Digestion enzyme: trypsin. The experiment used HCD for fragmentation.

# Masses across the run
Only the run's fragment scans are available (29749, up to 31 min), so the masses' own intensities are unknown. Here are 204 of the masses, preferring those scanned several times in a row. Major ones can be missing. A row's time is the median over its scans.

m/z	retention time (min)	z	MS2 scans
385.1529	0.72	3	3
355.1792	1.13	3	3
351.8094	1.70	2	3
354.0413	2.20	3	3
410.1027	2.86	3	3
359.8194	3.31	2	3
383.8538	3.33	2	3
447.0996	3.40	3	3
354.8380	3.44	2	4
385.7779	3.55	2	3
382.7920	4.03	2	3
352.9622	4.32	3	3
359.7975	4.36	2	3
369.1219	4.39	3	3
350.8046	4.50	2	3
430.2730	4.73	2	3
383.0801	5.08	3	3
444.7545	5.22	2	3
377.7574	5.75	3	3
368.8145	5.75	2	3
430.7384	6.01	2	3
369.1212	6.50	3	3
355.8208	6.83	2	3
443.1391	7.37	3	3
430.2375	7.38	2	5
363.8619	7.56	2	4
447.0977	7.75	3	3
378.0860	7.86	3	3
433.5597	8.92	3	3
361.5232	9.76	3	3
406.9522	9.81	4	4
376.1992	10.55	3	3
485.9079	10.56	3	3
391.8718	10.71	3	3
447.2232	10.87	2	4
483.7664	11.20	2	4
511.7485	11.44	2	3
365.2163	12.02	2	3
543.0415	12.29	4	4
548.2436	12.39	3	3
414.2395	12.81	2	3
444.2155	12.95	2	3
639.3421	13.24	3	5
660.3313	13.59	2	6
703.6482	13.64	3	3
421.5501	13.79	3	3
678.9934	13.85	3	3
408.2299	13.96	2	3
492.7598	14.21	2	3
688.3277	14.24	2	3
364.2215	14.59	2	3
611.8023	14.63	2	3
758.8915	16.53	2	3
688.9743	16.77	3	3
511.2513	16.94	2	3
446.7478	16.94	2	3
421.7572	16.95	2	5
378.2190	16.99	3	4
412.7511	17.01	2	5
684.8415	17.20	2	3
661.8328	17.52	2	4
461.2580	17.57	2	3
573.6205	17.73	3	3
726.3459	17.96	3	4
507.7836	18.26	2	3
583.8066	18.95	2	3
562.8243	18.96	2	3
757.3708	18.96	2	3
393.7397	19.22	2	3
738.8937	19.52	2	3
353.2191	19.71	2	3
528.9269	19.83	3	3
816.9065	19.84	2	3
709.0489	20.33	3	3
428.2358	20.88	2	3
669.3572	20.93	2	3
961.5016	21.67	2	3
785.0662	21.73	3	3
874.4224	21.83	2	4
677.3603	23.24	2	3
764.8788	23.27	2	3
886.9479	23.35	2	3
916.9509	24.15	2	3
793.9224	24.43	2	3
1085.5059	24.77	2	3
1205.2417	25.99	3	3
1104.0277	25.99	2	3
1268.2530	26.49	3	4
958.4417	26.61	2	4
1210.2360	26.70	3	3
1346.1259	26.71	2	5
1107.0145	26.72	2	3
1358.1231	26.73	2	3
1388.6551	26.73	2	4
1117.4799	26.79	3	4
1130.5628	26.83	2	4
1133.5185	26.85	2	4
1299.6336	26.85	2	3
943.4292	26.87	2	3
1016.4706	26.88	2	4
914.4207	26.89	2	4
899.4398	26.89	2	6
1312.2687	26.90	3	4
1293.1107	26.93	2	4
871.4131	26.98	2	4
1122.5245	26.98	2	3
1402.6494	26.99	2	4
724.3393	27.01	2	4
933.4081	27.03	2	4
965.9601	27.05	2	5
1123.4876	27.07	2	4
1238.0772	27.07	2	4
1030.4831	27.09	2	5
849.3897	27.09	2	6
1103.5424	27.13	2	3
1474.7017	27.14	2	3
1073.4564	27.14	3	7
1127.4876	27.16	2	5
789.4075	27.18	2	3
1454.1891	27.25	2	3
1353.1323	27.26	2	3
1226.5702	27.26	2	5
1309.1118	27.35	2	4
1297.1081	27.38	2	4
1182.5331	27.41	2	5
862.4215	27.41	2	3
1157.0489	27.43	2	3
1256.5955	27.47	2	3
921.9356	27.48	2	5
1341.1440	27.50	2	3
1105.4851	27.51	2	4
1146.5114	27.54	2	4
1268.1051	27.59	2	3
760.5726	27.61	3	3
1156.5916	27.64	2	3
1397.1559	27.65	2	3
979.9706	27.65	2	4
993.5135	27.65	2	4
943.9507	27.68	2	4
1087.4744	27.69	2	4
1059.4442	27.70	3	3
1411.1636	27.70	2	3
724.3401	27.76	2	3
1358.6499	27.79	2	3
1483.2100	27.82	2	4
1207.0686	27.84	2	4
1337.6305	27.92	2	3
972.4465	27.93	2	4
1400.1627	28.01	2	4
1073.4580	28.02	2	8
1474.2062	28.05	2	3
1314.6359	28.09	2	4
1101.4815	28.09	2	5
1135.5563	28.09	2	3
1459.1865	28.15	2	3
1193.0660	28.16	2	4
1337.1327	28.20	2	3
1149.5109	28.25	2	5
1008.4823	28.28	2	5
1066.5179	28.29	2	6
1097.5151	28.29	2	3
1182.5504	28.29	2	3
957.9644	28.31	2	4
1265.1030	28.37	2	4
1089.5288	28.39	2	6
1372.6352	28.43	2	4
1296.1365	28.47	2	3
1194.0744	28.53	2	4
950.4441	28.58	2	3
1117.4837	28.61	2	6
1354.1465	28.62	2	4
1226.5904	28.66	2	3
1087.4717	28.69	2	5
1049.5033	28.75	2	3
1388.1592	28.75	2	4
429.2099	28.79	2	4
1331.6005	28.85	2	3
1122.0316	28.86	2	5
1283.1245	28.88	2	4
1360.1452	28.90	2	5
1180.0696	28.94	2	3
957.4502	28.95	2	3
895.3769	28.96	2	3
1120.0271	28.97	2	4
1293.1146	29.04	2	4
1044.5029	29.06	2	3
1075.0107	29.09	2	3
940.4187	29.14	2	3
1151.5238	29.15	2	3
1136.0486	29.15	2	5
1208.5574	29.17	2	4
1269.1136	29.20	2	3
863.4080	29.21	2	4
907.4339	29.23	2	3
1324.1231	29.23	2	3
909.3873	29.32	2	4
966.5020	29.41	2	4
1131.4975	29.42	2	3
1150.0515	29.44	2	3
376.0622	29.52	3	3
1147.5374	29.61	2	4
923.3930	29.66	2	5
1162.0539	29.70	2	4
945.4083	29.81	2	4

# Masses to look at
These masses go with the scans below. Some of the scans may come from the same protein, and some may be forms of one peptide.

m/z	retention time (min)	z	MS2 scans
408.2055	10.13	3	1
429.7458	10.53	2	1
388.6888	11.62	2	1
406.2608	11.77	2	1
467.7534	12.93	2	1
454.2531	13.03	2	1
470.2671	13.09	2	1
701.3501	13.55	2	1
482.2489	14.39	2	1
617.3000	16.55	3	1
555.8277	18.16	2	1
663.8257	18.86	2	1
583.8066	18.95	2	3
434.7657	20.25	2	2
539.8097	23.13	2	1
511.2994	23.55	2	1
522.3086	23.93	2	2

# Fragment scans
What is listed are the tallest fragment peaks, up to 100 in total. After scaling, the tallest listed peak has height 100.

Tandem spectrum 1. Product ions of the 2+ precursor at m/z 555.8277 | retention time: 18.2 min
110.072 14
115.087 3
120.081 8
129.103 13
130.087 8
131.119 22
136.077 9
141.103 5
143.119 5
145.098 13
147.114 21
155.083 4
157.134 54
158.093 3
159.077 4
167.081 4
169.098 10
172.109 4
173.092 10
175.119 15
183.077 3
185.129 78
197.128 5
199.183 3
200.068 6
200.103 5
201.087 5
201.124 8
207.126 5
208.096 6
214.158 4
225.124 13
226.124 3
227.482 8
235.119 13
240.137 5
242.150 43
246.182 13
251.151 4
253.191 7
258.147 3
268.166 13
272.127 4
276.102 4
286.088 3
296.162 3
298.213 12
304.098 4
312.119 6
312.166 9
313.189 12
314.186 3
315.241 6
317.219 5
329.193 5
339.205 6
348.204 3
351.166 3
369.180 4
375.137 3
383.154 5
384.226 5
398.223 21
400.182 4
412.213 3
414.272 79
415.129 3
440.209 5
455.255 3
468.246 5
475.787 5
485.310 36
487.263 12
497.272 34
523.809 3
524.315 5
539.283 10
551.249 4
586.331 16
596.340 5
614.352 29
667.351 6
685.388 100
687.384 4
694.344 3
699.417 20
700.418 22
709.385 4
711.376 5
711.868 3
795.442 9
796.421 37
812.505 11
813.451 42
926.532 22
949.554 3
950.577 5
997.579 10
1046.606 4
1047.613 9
Sequences that fit: {"IALQVLDNPK": 0.99}
Fragment annotation: {"129.103": "y(1)-H2O", "130.087": "y(1)-NH3", "147.114": "y(1)", "157.134": "a(2)", "185.129": "b(2)", "298.213": "b(3)", "313.189": "int. ALQ", "398.223": "y(7)-H2O 2+", "455.255": "y(8)-NH3 2+", "586.331": "y(5)", "685.388": "y(6)", "795.442": "y(7)-H2O", "796.421": "y(7)-NH3", "813.451": "y(7)", "926.532": "y(8)", "997.579": "y(9)"}

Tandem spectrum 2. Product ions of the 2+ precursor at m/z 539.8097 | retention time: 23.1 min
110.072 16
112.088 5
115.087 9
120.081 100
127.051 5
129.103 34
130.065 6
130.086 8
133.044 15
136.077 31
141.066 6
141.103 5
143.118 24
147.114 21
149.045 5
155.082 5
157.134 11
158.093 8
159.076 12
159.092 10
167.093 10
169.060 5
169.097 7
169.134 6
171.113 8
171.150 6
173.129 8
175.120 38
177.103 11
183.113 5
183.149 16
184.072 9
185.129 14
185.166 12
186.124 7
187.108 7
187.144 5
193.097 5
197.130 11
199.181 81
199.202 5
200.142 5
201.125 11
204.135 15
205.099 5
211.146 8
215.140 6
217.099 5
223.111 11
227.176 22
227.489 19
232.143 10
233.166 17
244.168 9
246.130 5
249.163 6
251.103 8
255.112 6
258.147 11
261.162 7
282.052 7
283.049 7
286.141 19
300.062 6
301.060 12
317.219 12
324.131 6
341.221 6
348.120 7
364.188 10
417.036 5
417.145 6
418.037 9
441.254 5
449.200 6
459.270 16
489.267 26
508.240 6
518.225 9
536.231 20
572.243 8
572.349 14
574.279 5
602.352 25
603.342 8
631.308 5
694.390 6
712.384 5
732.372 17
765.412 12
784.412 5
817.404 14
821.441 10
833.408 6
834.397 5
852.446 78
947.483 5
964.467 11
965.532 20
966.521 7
Sequences that fit: {"ILSYLD(+57.02)IGK": 0.90}
Fragment annotation: {"129.103": "y(1)-H2O", "130.086": "y(1)-NH3", "136.077": "immonium Y", "147.114": "y(1)", "186.124": "y(2)-H2O", "187.108": "y(2)-NH3", "199.181": "a(2)", "204.135": "y(2)", "227.176": "b(2)", "317.219": "y(3)", "364.188": "int. LSY", "489.267": "y(4)", "572.349": "b(5)-H2O", "602.352": "y(5)", "765.412": "y(6)", "852.446": "y(7)", "965.532": "y(8)"}

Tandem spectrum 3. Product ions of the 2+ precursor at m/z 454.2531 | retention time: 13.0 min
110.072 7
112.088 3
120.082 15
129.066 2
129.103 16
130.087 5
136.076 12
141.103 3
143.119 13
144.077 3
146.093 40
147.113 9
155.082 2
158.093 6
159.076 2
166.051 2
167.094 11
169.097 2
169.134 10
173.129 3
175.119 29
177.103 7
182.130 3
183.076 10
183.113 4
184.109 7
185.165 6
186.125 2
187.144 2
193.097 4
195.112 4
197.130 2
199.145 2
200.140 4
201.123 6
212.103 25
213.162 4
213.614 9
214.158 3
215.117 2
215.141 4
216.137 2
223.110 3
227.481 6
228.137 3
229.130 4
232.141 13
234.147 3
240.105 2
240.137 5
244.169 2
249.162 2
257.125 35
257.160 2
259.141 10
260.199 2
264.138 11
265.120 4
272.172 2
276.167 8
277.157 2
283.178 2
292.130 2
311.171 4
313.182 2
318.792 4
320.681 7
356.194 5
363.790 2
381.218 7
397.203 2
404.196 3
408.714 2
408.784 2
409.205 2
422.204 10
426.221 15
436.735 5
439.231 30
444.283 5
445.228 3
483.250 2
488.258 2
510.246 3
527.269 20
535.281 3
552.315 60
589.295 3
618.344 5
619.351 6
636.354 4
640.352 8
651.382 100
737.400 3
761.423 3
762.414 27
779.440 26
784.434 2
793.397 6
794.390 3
Sequences that fit: unknown

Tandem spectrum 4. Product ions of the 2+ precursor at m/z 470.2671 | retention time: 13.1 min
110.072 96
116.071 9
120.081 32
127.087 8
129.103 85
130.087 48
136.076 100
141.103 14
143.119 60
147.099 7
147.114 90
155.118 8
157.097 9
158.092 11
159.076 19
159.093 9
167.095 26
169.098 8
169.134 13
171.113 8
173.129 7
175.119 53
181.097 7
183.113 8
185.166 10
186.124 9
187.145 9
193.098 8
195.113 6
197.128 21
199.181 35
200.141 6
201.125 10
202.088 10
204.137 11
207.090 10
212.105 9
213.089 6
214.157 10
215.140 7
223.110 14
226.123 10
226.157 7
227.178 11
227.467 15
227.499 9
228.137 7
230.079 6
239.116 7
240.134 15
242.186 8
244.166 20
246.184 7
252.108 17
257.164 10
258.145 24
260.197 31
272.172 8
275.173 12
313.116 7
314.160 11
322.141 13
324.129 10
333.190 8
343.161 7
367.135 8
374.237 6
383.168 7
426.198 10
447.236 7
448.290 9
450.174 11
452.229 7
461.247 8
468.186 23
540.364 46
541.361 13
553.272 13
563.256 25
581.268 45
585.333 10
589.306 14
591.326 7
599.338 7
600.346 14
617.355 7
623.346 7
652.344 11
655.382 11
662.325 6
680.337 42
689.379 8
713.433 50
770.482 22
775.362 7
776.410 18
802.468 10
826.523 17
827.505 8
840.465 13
Sequences that fit: {"HNDTIVLK": 0.99}
Fragment annotation: {"110.072": "immonium H", "129.103": "y(1)-H2O", "130.087": "y(1)-NH3", "147.114": "y(1)", "242.186": "y(2)-H2O", "252.108": "b(2)", "260.197": "y(2)", "367.135": "b(3)", "450.174": "b(4)-H2O", "468.186": "b(4)", "553.272": "a(5)", "563.256": "b(5)-H2O", "581.268": "b(5)", "652.344": "a(6)", "662.325": "b(6)-H2O", "680.337": "b(6)", "802.468": "y(7)"}

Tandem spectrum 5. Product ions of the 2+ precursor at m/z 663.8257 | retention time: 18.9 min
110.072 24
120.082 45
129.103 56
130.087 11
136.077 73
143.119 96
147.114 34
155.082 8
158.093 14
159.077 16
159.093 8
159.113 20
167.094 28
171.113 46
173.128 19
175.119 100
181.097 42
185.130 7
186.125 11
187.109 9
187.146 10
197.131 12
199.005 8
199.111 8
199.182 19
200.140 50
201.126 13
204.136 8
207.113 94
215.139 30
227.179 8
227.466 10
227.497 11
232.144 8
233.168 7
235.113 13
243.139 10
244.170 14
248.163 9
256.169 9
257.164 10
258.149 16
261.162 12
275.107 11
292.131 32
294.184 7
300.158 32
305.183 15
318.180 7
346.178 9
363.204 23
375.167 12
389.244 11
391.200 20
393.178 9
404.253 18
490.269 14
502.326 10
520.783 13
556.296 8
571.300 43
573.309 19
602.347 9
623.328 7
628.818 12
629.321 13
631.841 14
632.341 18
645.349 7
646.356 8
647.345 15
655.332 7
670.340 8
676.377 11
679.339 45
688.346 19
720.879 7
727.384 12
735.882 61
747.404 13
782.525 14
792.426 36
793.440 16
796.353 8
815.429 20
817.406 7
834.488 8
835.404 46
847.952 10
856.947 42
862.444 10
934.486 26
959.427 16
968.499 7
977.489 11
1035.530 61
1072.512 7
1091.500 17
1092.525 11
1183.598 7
Sequences that fit: {"YQTVFDNNIGR": 0.99}
Fragment annotation: {"120.082": "immonium F", "136.077": "immonium Y", "158.093": "y(1)-NH3", "175.119": "y(1)", "232.144": "y(2)", "275.107": "b(2)-NH3", "292.131": "b(2)", "375.167": "b(3)-H2O", "393.178": "b(3)", "556.296": "y(5)-NH3", "573.309": "y(5)", "670.340": "y(6)-H2O", "688.346": "y(6)", "817.406": "y(7)-H2O", "835.404": "y(7)", "934.486": "y(8)", "1035.530": "y(9)"}

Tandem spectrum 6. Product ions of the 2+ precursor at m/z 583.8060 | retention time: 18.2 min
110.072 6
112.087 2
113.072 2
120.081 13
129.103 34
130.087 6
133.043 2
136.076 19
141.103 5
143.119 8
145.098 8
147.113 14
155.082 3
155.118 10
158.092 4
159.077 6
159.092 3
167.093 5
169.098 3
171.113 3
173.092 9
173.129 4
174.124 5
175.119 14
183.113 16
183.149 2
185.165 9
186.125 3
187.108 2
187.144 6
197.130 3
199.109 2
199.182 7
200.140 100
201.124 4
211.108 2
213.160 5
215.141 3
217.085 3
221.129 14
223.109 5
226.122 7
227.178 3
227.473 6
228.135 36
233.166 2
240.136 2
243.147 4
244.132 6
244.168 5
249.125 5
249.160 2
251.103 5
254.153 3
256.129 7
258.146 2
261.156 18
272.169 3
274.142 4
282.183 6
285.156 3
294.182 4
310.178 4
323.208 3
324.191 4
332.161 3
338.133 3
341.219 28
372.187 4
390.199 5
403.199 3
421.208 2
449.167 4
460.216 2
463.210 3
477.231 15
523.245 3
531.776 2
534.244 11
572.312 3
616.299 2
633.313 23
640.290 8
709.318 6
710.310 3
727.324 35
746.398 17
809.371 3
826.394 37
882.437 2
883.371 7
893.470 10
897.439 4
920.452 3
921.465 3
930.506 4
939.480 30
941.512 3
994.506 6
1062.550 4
Sequences that fit: {"NLLVSYSENK": 0.99}
Fragment annotation: {"129.103": "y(1)-H2O", "130.087": "y(1)-NH3", "136.076": "immonium Y", "147.113": "y(1)", "169.098": "int. VS-H2O", "185.165": "int. LV-CO", "187.108": "int. VS", "200.140": "a(2)", "211.108": "b(2)-NH3", "213.160": "int. LV", "223.109": "int. SY-CO", "228.135": "b(2)", "243.147": "y(2)-H2O", "244.132": "y(2)-NH3", "251.103": "int. SY", "261.156": "y(2)", "323.208": "b(3)-H2O", "324.191": "b(3)-NH3", "338.133": "int. SYS", "341.219": "b(3)", "372.187": "y(3)-H2O", "390.199": "y(3)", "477.231": "y(4)", "640.290": "y(5)", "709.318": "y(6)-H2O", "727.324": "y(6)", "809.371": "y(7)-NH3", "826.394": "y(7)", "921.465": "y(8)-H2O", "939.480": "y(8)"}

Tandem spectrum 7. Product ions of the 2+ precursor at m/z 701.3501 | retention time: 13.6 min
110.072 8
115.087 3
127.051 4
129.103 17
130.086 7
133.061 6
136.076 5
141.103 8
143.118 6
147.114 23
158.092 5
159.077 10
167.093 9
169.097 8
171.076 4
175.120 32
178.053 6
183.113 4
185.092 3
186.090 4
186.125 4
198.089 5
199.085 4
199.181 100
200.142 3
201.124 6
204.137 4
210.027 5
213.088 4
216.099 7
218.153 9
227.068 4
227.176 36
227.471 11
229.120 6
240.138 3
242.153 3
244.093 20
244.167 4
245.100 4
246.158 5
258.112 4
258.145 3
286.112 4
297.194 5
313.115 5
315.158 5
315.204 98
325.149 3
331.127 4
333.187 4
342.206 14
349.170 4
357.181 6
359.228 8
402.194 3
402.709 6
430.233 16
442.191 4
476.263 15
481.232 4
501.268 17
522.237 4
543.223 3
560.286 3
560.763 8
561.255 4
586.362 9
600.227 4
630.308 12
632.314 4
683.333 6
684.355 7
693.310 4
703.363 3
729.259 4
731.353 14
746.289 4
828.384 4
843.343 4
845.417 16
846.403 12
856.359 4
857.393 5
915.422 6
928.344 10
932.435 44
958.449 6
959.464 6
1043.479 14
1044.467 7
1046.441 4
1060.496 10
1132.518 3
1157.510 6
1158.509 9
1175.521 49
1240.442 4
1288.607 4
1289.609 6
Sequences that fit: {"LLDQSNTEADPAK": 0.99}
Fragment annotation: {"129.103": "y(1)-H2O", "130.086": "y(1)-NH3", "141.103": "int. PA-CO", "147.114": "y(1)", "169.097": "int. PA", "185.092": "int. DP-CO", "198.089": "int. QS-H2O", "199.181": "a(2)", "200.142": "y(2)-H2O", "201.124": "y(2)-NH3", "213.088": "int. DP", "216.099": "int. QS", "218.153": "y(2)", "227.176": "b(2)", "229.120": "int. LD", "244.093": "int. DQ", "297.194": "y(3)-H2O", "313.115": "int. DQS-H2O", "315.204": "y(3)", "331.127": "int. DQS", "342.206": "b(3)", "357.181": "y(7)-H2O 2+", "430.233": "y(4)", "501.268": "y(5)", "522.237": "y(10)-NH3 2+", "630.308": "y(6)", "731.353": "y(7)", "828.384": "y(8)-NH3", "845.417": "y(8)", "915.422": "y(9)-NH3", "932.435": "y(9)", "1043.479": "y(10)-NH3", "1060.496": "y(10)", "1157.510": "y(11)-H2O", "1158.509": "y(11)-NH3", "1175.521": "y(11)", "1288.607": "y(12)", "1289.609": "y(12) isotope"}

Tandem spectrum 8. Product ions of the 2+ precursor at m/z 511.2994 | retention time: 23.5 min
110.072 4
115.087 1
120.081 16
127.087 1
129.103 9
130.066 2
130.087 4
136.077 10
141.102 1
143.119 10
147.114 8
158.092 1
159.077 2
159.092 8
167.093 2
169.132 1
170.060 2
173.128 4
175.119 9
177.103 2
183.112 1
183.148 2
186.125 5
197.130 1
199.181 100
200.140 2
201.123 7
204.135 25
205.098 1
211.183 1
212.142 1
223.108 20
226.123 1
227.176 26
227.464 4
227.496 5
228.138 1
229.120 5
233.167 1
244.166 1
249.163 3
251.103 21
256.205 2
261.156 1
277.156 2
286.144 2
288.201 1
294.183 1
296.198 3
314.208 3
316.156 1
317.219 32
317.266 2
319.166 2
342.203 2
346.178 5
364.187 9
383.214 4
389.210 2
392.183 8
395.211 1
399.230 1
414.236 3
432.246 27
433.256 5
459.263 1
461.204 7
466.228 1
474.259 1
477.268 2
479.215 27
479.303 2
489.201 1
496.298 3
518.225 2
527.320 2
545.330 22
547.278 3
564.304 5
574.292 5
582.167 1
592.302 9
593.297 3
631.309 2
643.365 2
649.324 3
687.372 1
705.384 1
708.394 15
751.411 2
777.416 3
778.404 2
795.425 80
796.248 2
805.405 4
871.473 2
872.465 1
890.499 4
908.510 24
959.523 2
Compared with scan 2, this peptide measures about 57.02 Da lighter. The peaks in common include scan 2's b(2), y(1), y(2) and y(3). Moved by the same mass: scan 2's y(4) to 432.246, y(5) to 545.330, y(6) to 708.394, y(7) to 795.425, y(8) to 908.510.
Sequences that fit: {"ILSYLDIGK": 0.99}
Fragment annotation: {"129.103": "y(1)-H2O", "130.087": "y(1)-NH3", "136.077": "immonium Y", "147.114": "y(1)", "173.128": "int. LS-CO", "183.112": "int. LS-H2O", "186.125": "y(2)-H2O", "199.181": "a(2)", "201.123": "int. LS", "204.135": "y(2)", "223.108": "int. SY-CO", "227.176": "b(2)", "229.120": "int. LD", "251.103": "int. SY", "277.156": "int. YL", "296.198": "b(3)-H2O", "314.208": "b(3)", "317.219": "y(3)", "342.203": "int. LDI", "346.178": "int. LSY-H2O", "364.187": "int. LSY", "389.210": "y(7)-H2O 2+", "392.183": "int. YLD", "414.236": "y(4)-H2O", "432.246": "y(4)", "459.263": "b(4)-H2O", "477.268": "b(4)", "479.215": "int. SYLD", "527.320": "y(5)-H2O", "545.330": "y(5)", "687.372": "b(6)-H2O", "705.384": "b(6)", "708.394": "y(6)", "777.416": "y(7)-H2O", "778.404": "y(7)-NH3", "795.425": "y(7)", "890.499": "y(8)-H2O", "908.510": "y(8)"}

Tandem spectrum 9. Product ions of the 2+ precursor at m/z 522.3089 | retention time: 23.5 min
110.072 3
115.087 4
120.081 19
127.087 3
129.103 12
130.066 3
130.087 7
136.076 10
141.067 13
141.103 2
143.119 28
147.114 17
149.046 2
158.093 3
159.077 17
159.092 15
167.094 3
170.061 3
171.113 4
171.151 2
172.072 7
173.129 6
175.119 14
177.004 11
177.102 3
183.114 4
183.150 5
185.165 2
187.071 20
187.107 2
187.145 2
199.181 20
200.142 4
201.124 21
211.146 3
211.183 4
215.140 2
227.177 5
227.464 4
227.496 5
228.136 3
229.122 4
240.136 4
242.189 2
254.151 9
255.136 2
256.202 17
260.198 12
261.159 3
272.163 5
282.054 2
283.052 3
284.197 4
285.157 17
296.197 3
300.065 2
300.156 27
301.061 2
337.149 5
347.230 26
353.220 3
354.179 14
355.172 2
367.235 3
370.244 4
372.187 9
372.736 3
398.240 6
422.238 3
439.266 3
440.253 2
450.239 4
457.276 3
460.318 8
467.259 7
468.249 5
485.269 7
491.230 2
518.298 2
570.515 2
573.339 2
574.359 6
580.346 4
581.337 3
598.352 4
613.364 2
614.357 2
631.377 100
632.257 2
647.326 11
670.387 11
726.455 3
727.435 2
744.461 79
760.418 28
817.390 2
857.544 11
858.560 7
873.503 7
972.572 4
Sequences that fit: {"ADILGNISLK": 0.99}
Fragment annotation: {"129.103": "y(1)-H2O", "130.087": "y(1)-NH3", "143.119": "int. LG-CO", "147.114": "y(1)", "159.077": "a(2)", "171.113": "int. LG", "172.072": "int. GN", "173.129": "int. IS-CO", "183.114": "int. IS-H2O", "187.071": "b(2)", "199.181": "int. IL-CO", "200.142": "int. NI-CO", "201.124": "int. IS", "227.177": "int. IL", "228.136": "int. NI", "242.189": "y(2)-H2O", "260.198": "y(2)", "272.163": "a(3)", "284.197": "int. ILG", "285.157": "int. LGN", "300.156": "b(3)", "347.230": "y(3)", "372.187": "int. GNIS", "372.736": "y(7) 2+", "398.240": "int. ILGN", "460.318": "y(4)", "574.359": "y(5)", "613.364": "y(6)-H2O", "614.357": "y(6)-NH3", "631.377": "y(6)", "726.455": "y(7)-H2O", "727.435": "y(7)-NH3", "744.461": "y(7)", "857.544": "y(8)", "972.572": "y(9)"}

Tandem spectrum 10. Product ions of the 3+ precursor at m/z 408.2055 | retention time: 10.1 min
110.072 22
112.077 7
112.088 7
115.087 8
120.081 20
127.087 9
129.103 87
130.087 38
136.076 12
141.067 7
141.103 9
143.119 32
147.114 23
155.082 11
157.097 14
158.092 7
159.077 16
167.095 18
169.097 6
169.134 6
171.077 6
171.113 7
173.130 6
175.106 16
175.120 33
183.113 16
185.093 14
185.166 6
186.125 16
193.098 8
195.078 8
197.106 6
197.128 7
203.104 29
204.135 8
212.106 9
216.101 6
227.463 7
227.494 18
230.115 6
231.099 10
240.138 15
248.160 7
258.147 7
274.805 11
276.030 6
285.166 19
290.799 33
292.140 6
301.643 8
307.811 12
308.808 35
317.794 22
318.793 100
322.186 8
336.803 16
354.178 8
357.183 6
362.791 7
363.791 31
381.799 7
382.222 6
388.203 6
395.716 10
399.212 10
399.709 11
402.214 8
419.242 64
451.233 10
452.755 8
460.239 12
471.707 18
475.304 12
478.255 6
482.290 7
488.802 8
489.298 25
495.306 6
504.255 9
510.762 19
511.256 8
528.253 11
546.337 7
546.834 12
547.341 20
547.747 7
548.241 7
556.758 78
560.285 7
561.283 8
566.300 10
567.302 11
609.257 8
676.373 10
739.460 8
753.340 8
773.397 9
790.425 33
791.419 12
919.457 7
Sequences that fit: {"TTTETQGSKNR": 0.70, "something unlisted": 0.30}
Fragment annotation: {"112.088": "immonium R-NH3", "158.092": "y(1)-NH3", "175.106": "a(2)", "175.120": "y(1)", "185.093": "b(2)-H2O", "203.104": "b(2)", "395.716": "y(7) 2+", "451.233": "y(8)-H2O 2+", "460.239": "y(8) 2+", "510.762": "y(9) 2+", "561.283": "y(10) 2+", "773.397": "y(7)-NH3", "790.425": "y(7)", "919.457": "y(8)"}

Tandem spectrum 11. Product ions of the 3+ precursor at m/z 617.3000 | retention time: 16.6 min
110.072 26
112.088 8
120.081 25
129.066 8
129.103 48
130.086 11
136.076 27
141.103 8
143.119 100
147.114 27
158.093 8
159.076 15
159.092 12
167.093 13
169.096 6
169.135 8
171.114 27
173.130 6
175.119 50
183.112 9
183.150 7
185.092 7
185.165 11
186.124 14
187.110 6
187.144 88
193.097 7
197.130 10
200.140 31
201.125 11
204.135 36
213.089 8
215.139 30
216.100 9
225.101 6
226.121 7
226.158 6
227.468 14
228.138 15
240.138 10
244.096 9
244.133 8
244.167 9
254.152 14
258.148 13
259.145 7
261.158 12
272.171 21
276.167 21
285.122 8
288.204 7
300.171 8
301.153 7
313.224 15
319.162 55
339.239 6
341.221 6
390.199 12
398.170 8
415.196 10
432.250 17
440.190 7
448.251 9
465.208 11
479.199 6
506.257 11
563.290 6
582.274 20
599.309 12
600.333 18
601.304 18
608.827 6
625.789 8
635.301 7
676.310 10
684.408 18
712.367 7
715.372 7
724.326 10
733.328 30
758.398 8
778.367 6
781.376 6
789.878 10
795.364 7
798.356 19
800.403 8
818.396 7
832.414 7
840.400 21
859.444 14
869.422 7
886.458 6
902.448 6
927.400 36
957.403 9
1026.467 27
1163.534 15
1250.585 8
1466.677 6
Sequences that fit: {"GITINTSHVEYETETR": 0.99}
Fragment annotation: {"110.072": "immonium H", "112.088": "immonium R-NH3", "136.076": "immonium Y", "143.119": "a(2)", "158.093": "y(1)-NH3", "171.114": "b(2)", "175.119": "y(1)", "244.167": "a(3)", "254.152": "b(3)-H2O", "259.145": "y(2)-NH3", "276.167": "y(2)", "440.190": "int. NTSH", "506.257": "y(4)", "582.274": "y(9) 2+", "599.309": "b(11)-H2O 2+", "600.333": "b(6)", "625.789": "y(10) 2+", "635.301": "y(5)", "676.310": "y(11) 2+", "724.326": "y(12)-H2O 2+", "733.328": "y(12) 2+", "789.878": "y(13) 2+", "798.356": "y(6)", "840.400": "y(14) 2+", "927.400": "y(7)", "1026.467": "y(8)", "1163.534": "y(9)", "1250.585": "y(10)"}

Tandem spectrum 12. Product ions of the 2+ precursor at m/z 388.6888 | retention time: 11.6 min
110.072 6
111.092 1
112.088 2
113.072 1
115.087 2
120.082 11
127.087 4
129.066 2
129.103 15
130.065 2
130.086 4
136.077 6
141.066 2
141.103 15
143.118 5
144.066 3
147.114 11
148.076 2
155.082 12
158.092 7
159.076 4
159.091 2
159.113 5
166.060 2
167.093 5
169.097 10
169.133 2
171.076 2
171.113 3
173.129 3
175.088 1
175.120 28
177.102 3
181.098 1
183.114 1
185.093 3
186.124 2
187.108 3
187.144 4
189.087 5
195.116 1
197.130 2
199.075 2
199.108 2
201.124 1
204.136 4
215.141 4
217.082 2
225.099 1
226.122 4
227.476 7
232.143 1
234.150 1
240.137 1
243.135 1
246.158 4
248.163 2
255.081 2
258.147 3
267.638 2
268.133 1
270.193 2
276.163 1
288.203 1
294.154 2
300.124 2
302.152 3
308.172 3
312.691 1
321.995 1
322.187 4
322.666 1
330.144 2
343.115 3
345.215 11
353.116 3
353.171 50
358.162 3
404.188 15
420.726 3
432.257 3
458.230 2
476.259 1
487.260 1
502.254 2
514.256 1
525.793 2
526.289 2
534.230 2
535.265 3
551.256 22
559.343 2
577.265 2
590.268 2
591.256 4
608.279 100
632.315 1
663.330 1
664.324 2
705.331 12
Sequences that fit: {"APGFGD(+57.02)R": 0.75, "something unlisted": 0.25}
Fragment annotation: {"112.088": "immonium R-NH3", "120.082": "immonium F", "127.087": "int. PG-CO", "141.103": "a(2)", "155.082": "int. PG", "158.092": "y(1)-NH3", "169.097": "b(2)", "175.120": "y(1)", "226.122": "b(3)", "302.152": "int. PGF", "330.144": "y(2)-NH3", "353.171": "y(6) 2+", "404.188": "y(3)", "534.230": "y(4)-NH3", "551.256": "y(4)", "590.268": "y(5)-H2O", "591.256": "y(5)-NH3", "608.279": "y(5)", "705.331": "y(6)"}

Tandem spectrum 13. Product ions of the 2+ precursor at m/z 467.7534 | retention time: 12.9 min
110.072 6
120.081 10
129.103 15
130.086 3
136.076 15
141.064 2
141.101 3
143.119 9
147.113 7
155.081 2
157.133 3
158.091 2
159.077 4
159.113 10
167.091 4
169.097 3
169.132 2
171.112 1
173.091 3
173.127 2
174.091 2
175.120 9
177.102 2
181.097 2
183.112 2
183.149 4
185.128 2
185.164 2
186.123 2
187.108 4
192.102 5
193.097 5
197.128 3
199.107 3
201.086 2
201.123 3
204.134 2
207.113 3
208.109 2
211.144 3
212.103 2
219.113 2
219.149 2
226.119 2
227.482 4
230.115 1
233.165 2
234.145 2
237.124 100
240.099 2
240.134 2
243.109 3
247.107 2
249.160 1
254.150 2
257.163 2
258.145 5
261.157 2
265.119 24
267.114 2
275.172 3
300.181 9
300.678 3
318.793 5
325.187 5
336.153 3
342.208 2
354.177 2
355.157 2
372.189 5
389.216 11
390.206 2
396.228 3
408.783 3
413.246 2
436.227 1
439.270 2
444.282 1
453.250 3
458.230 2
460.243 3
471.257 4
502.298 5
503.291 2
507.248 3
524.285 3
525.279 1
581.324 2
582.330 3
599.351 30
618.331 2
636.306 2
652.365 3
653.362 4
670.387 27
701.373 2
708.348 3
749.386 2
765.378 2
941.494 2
Sequences that fit: {"TYAPLNQK": 0.99}
Fragment annotation: {"129.103": "y(1)-H2O", "130.086": "y(1)-NH3", "136.076": "immonium Y", "141.101": "int. AP-CO", "147.113": "y(1)", "169.097": "int. AP", "183.149": "int. PL-CO", "211.144": "int. PL", "237.124": "a(2)", "243.109": "int. NQ", "247.107": "b(2)-H2O", "257.163": "y(2)-H2O", "258.145": "y(2)-NH3", "265.119": "b(2)", "275.172": "y(2)", "300.181": "y(5) 2+", "325.187": "int. PLN", "336.153": "b(3)", "372.189": "y(3)-NH3", "389.216": "y(3)", "502.298": "y(4)", "582.330": "y(5)-NH3", "599.351": "y(5)", "653.362": "y(6)-NH3", "670.387": "y(6)"}

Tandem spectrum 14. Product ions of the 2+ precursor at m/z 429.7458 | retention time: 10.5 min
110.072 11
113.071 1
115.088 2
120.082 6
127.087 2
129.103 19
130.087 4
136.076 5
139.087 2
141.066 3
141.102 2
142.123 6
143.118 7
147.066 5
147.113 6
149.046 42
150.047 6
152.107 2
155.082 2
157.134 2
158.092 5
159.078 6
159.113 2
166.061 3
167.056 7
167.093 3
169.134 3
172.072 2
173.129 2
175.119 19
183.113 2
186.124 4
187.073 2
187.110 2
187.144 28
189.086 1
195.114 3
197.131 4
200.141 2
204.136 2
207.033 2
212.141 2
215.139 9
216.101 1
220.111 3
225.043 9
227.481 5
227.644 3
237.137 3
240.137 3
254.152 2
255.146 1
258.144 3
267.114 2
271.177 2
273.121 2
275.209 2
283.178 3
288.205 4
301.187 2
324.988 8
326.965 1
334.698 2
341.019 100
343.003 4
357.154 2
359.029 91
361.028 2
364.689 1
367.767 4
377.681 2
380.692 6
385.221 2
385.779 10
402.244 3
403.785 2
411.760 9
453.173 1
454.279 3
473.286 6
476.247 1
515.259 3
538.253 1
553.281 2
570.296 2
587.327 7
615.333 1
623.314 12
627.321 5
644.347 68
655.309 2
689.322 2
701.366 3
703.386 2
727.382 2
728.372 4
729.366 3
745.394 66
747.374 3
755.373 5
Sequences that fit: {"ITGNANIR": 0.99}
Fragment annotation: {"158.092": "y(1)-NH3", "175.119": "y(1)", "187.144": "a(2)", "197.131": "b(2)-H2O", "215.139": "b(2)", "254.152": "b(3)-H2O", "271.177": "y(2)-NH3", "273.121": "int. TGN", "288.205": "y(2)", "357.154": "int. GNAN", "364.689": "y(7)-NH3 2+", "385.221": "y(3)-NH3", "402.244": "y(3)", "473.286": "y(4)", "553.281": "b(6)-H2O", "570.296": "y(5)-NH3", "587.327": "y(5)", "627.321": "y(6)-NH3", "644.347": "y(6)", "727.382": "y(7)-H2O", "728.372": "y(7)-NH3", "745.394": "y(7)"}

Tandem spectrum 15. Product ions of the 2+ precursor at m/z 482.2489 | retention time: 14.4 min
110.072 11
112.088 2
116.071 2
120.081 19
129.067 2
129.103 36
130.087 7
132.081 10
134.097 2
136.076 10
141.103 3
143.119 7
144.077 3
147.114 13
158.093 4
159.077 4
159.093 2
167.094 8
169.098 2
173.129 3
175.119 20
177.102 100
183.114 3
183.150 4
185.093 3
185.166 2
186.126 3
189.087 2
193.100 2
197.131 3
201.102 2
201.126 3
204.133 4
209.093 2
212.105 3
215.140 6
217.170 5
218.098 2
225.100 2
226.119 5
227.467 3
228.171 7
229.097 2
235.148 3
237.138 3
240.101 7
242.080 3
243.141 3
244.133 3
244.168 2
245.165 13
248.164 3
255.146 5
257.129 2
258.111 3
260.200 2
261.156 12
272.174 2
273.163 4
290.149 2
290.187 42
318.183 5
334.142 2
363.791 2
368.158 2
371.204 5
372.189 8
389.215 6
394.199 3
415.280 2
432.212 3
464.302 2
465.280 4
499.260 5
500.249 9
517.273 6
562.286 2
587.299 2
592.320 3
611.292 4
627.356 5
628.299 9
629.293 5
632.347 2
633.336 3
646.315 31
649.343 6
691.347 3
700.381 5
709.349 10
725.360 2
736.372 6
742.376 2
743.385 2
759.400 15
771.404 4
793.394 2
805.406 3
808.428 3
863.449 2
Sequences that fit: {"(+57.02)-EFLQAGNK": 0.70, "something unlisted": 0.30}
Fragment annotation: {"120.081": "immonium F", "129.103": "y(1)-H2O", "130.087": "y(1)-NH3", "147.114": "y(1)", "159.077": "a(1)", "244.133": "y(2)-NH3", "261.156": "y(2)", "318.183": "y(3)", "334.142": "b(2)", "371.204": "y(4)-H2O", "372.189": "y(4)-NH3", "389.215": "y(4)", "500.249": "y(5)-NH3", "517.273": "y(5)", "628.299": "b(5)-H2O", "629.293": "b(5)-NH3", "646.315": "b(5)"}

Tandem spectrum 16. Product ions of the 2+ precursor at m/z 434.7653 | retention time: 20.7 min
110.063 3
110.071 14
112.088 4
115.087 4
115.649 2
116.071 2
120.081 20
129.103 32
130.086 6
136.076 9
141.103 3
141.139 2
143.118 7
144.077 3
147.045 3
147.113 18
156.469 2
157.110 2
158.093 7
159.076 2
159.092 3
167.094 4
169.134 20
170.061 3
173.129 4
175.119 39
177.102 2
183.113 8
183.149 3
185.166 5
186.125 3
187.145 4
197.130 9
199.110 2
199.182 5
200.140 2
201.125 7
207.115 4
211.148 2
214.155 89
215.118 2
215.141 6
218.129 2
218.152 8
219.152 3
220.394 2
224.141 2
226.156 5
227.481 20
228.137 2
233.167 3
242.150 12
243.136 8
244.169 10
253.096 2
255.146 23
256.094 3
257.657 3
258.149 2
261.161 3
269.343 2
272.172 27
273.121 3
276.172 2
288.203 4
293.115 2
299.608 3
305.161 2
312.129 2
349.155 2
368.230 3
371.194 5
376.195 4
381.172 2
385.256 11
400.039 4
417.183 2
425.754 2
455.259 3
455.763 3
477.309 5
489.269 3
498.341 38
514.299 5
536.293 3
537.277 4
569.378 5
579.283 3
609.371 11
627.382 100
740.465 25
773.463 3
Sequences that fit: {"QLEILPR": 0.98}
Fragment annotation: {"112.088": "immonium R-NH3", "157.110": "y(1)-H2O", "158.093": "y(1)-NH3", "175.119": "y(1)", "214.155": "a(2)", "215.141": "int. LE-CO", "224.141": "b(2)-H2O", "242.150": "b(2)", "243.136": "int. LE", "255.146": "y(2)-NH3", "272.172": "y(2)", "368.230": "y(3)-NH3", "371.194": "b(3)", "385.256": "y(3)", "498.341": "y(4)", "609.371": "y(5)-H2O", "627.382": "y(5)", "740.465": "y(6)"}

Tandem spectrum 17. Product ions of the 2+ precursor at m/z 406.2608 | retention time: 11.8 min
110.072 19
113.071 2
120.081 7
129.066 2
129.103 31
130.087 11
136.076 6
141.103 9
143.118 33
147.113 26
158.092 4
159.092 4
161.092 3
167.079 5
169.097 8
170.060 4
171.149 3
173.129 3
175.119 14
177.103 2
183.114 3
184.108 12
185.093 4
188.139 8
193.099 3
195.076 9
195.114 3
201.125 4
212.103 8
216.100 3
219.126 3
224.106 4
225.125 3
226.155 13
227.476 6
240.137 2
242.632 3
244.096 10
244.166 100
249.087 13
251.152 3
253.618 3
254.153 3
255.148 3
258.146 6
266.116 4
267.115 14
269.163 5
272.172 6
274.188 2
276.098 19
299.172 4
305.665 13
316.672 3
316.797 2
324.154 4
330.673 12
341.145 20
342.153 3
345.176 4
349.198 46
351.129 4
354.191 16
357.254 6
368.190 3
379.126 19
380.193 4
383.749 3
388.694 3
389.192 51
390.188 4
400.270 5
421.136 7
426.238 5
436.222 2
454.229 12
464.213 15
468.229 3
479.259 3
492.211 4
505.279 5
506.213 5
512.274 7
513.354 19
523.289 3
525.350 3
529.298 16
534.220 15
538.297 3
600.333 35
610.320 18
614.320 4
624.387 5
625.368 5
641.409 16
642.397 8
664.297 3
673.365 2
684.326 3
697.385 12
Sequences that fit: {"QLGLRPK": 0.45, "AVQLKPR": 0.20, "something unlisted": 0.35}
The fragments do not clearly separate these candidates.
Fragment annotation under the best match: {"129.103": "y(1)-H2O", "130.087": "y(1)-NH3", "147.113": "y(1)", "225.125": "b(2)-NH3", "226.155": "y(2)-H2O", "244.166": "y(2)", "299.172": "b(3)", "400.270": "y(3)", "513.354": "y(4)"}

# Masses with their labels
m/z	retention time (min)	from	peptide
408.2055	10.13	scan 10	TTTETQGSKNR (uncertain)
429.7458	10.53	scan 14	ITGNANIR
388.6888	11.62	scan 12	APGFGD(+57.02)R (uncertain)
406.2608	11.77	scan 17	QLGLRPK (only a guess)
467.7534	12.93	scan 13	TYAPLNQK
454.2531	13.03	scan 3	not assigned
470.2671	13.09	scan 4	HNDTIVLK
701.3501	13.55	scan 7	LLDQSNTEADPAK
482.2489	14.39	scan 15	(+57.02)-EFLQAGNK (uncertain)
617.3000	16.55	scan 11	GITINTSHVEYETETR
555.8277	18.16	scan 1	IALQVLDNPK
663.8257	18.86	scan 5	YQTVFDNNIGR
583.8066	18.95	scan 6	NLLVSYSENK
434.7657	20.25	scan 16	QLEILPR
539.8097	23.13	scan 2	ILSYLD(+57.02)IGK
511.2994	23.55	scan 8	ILSYLDIGK
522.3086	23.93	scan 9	ADILGNISLK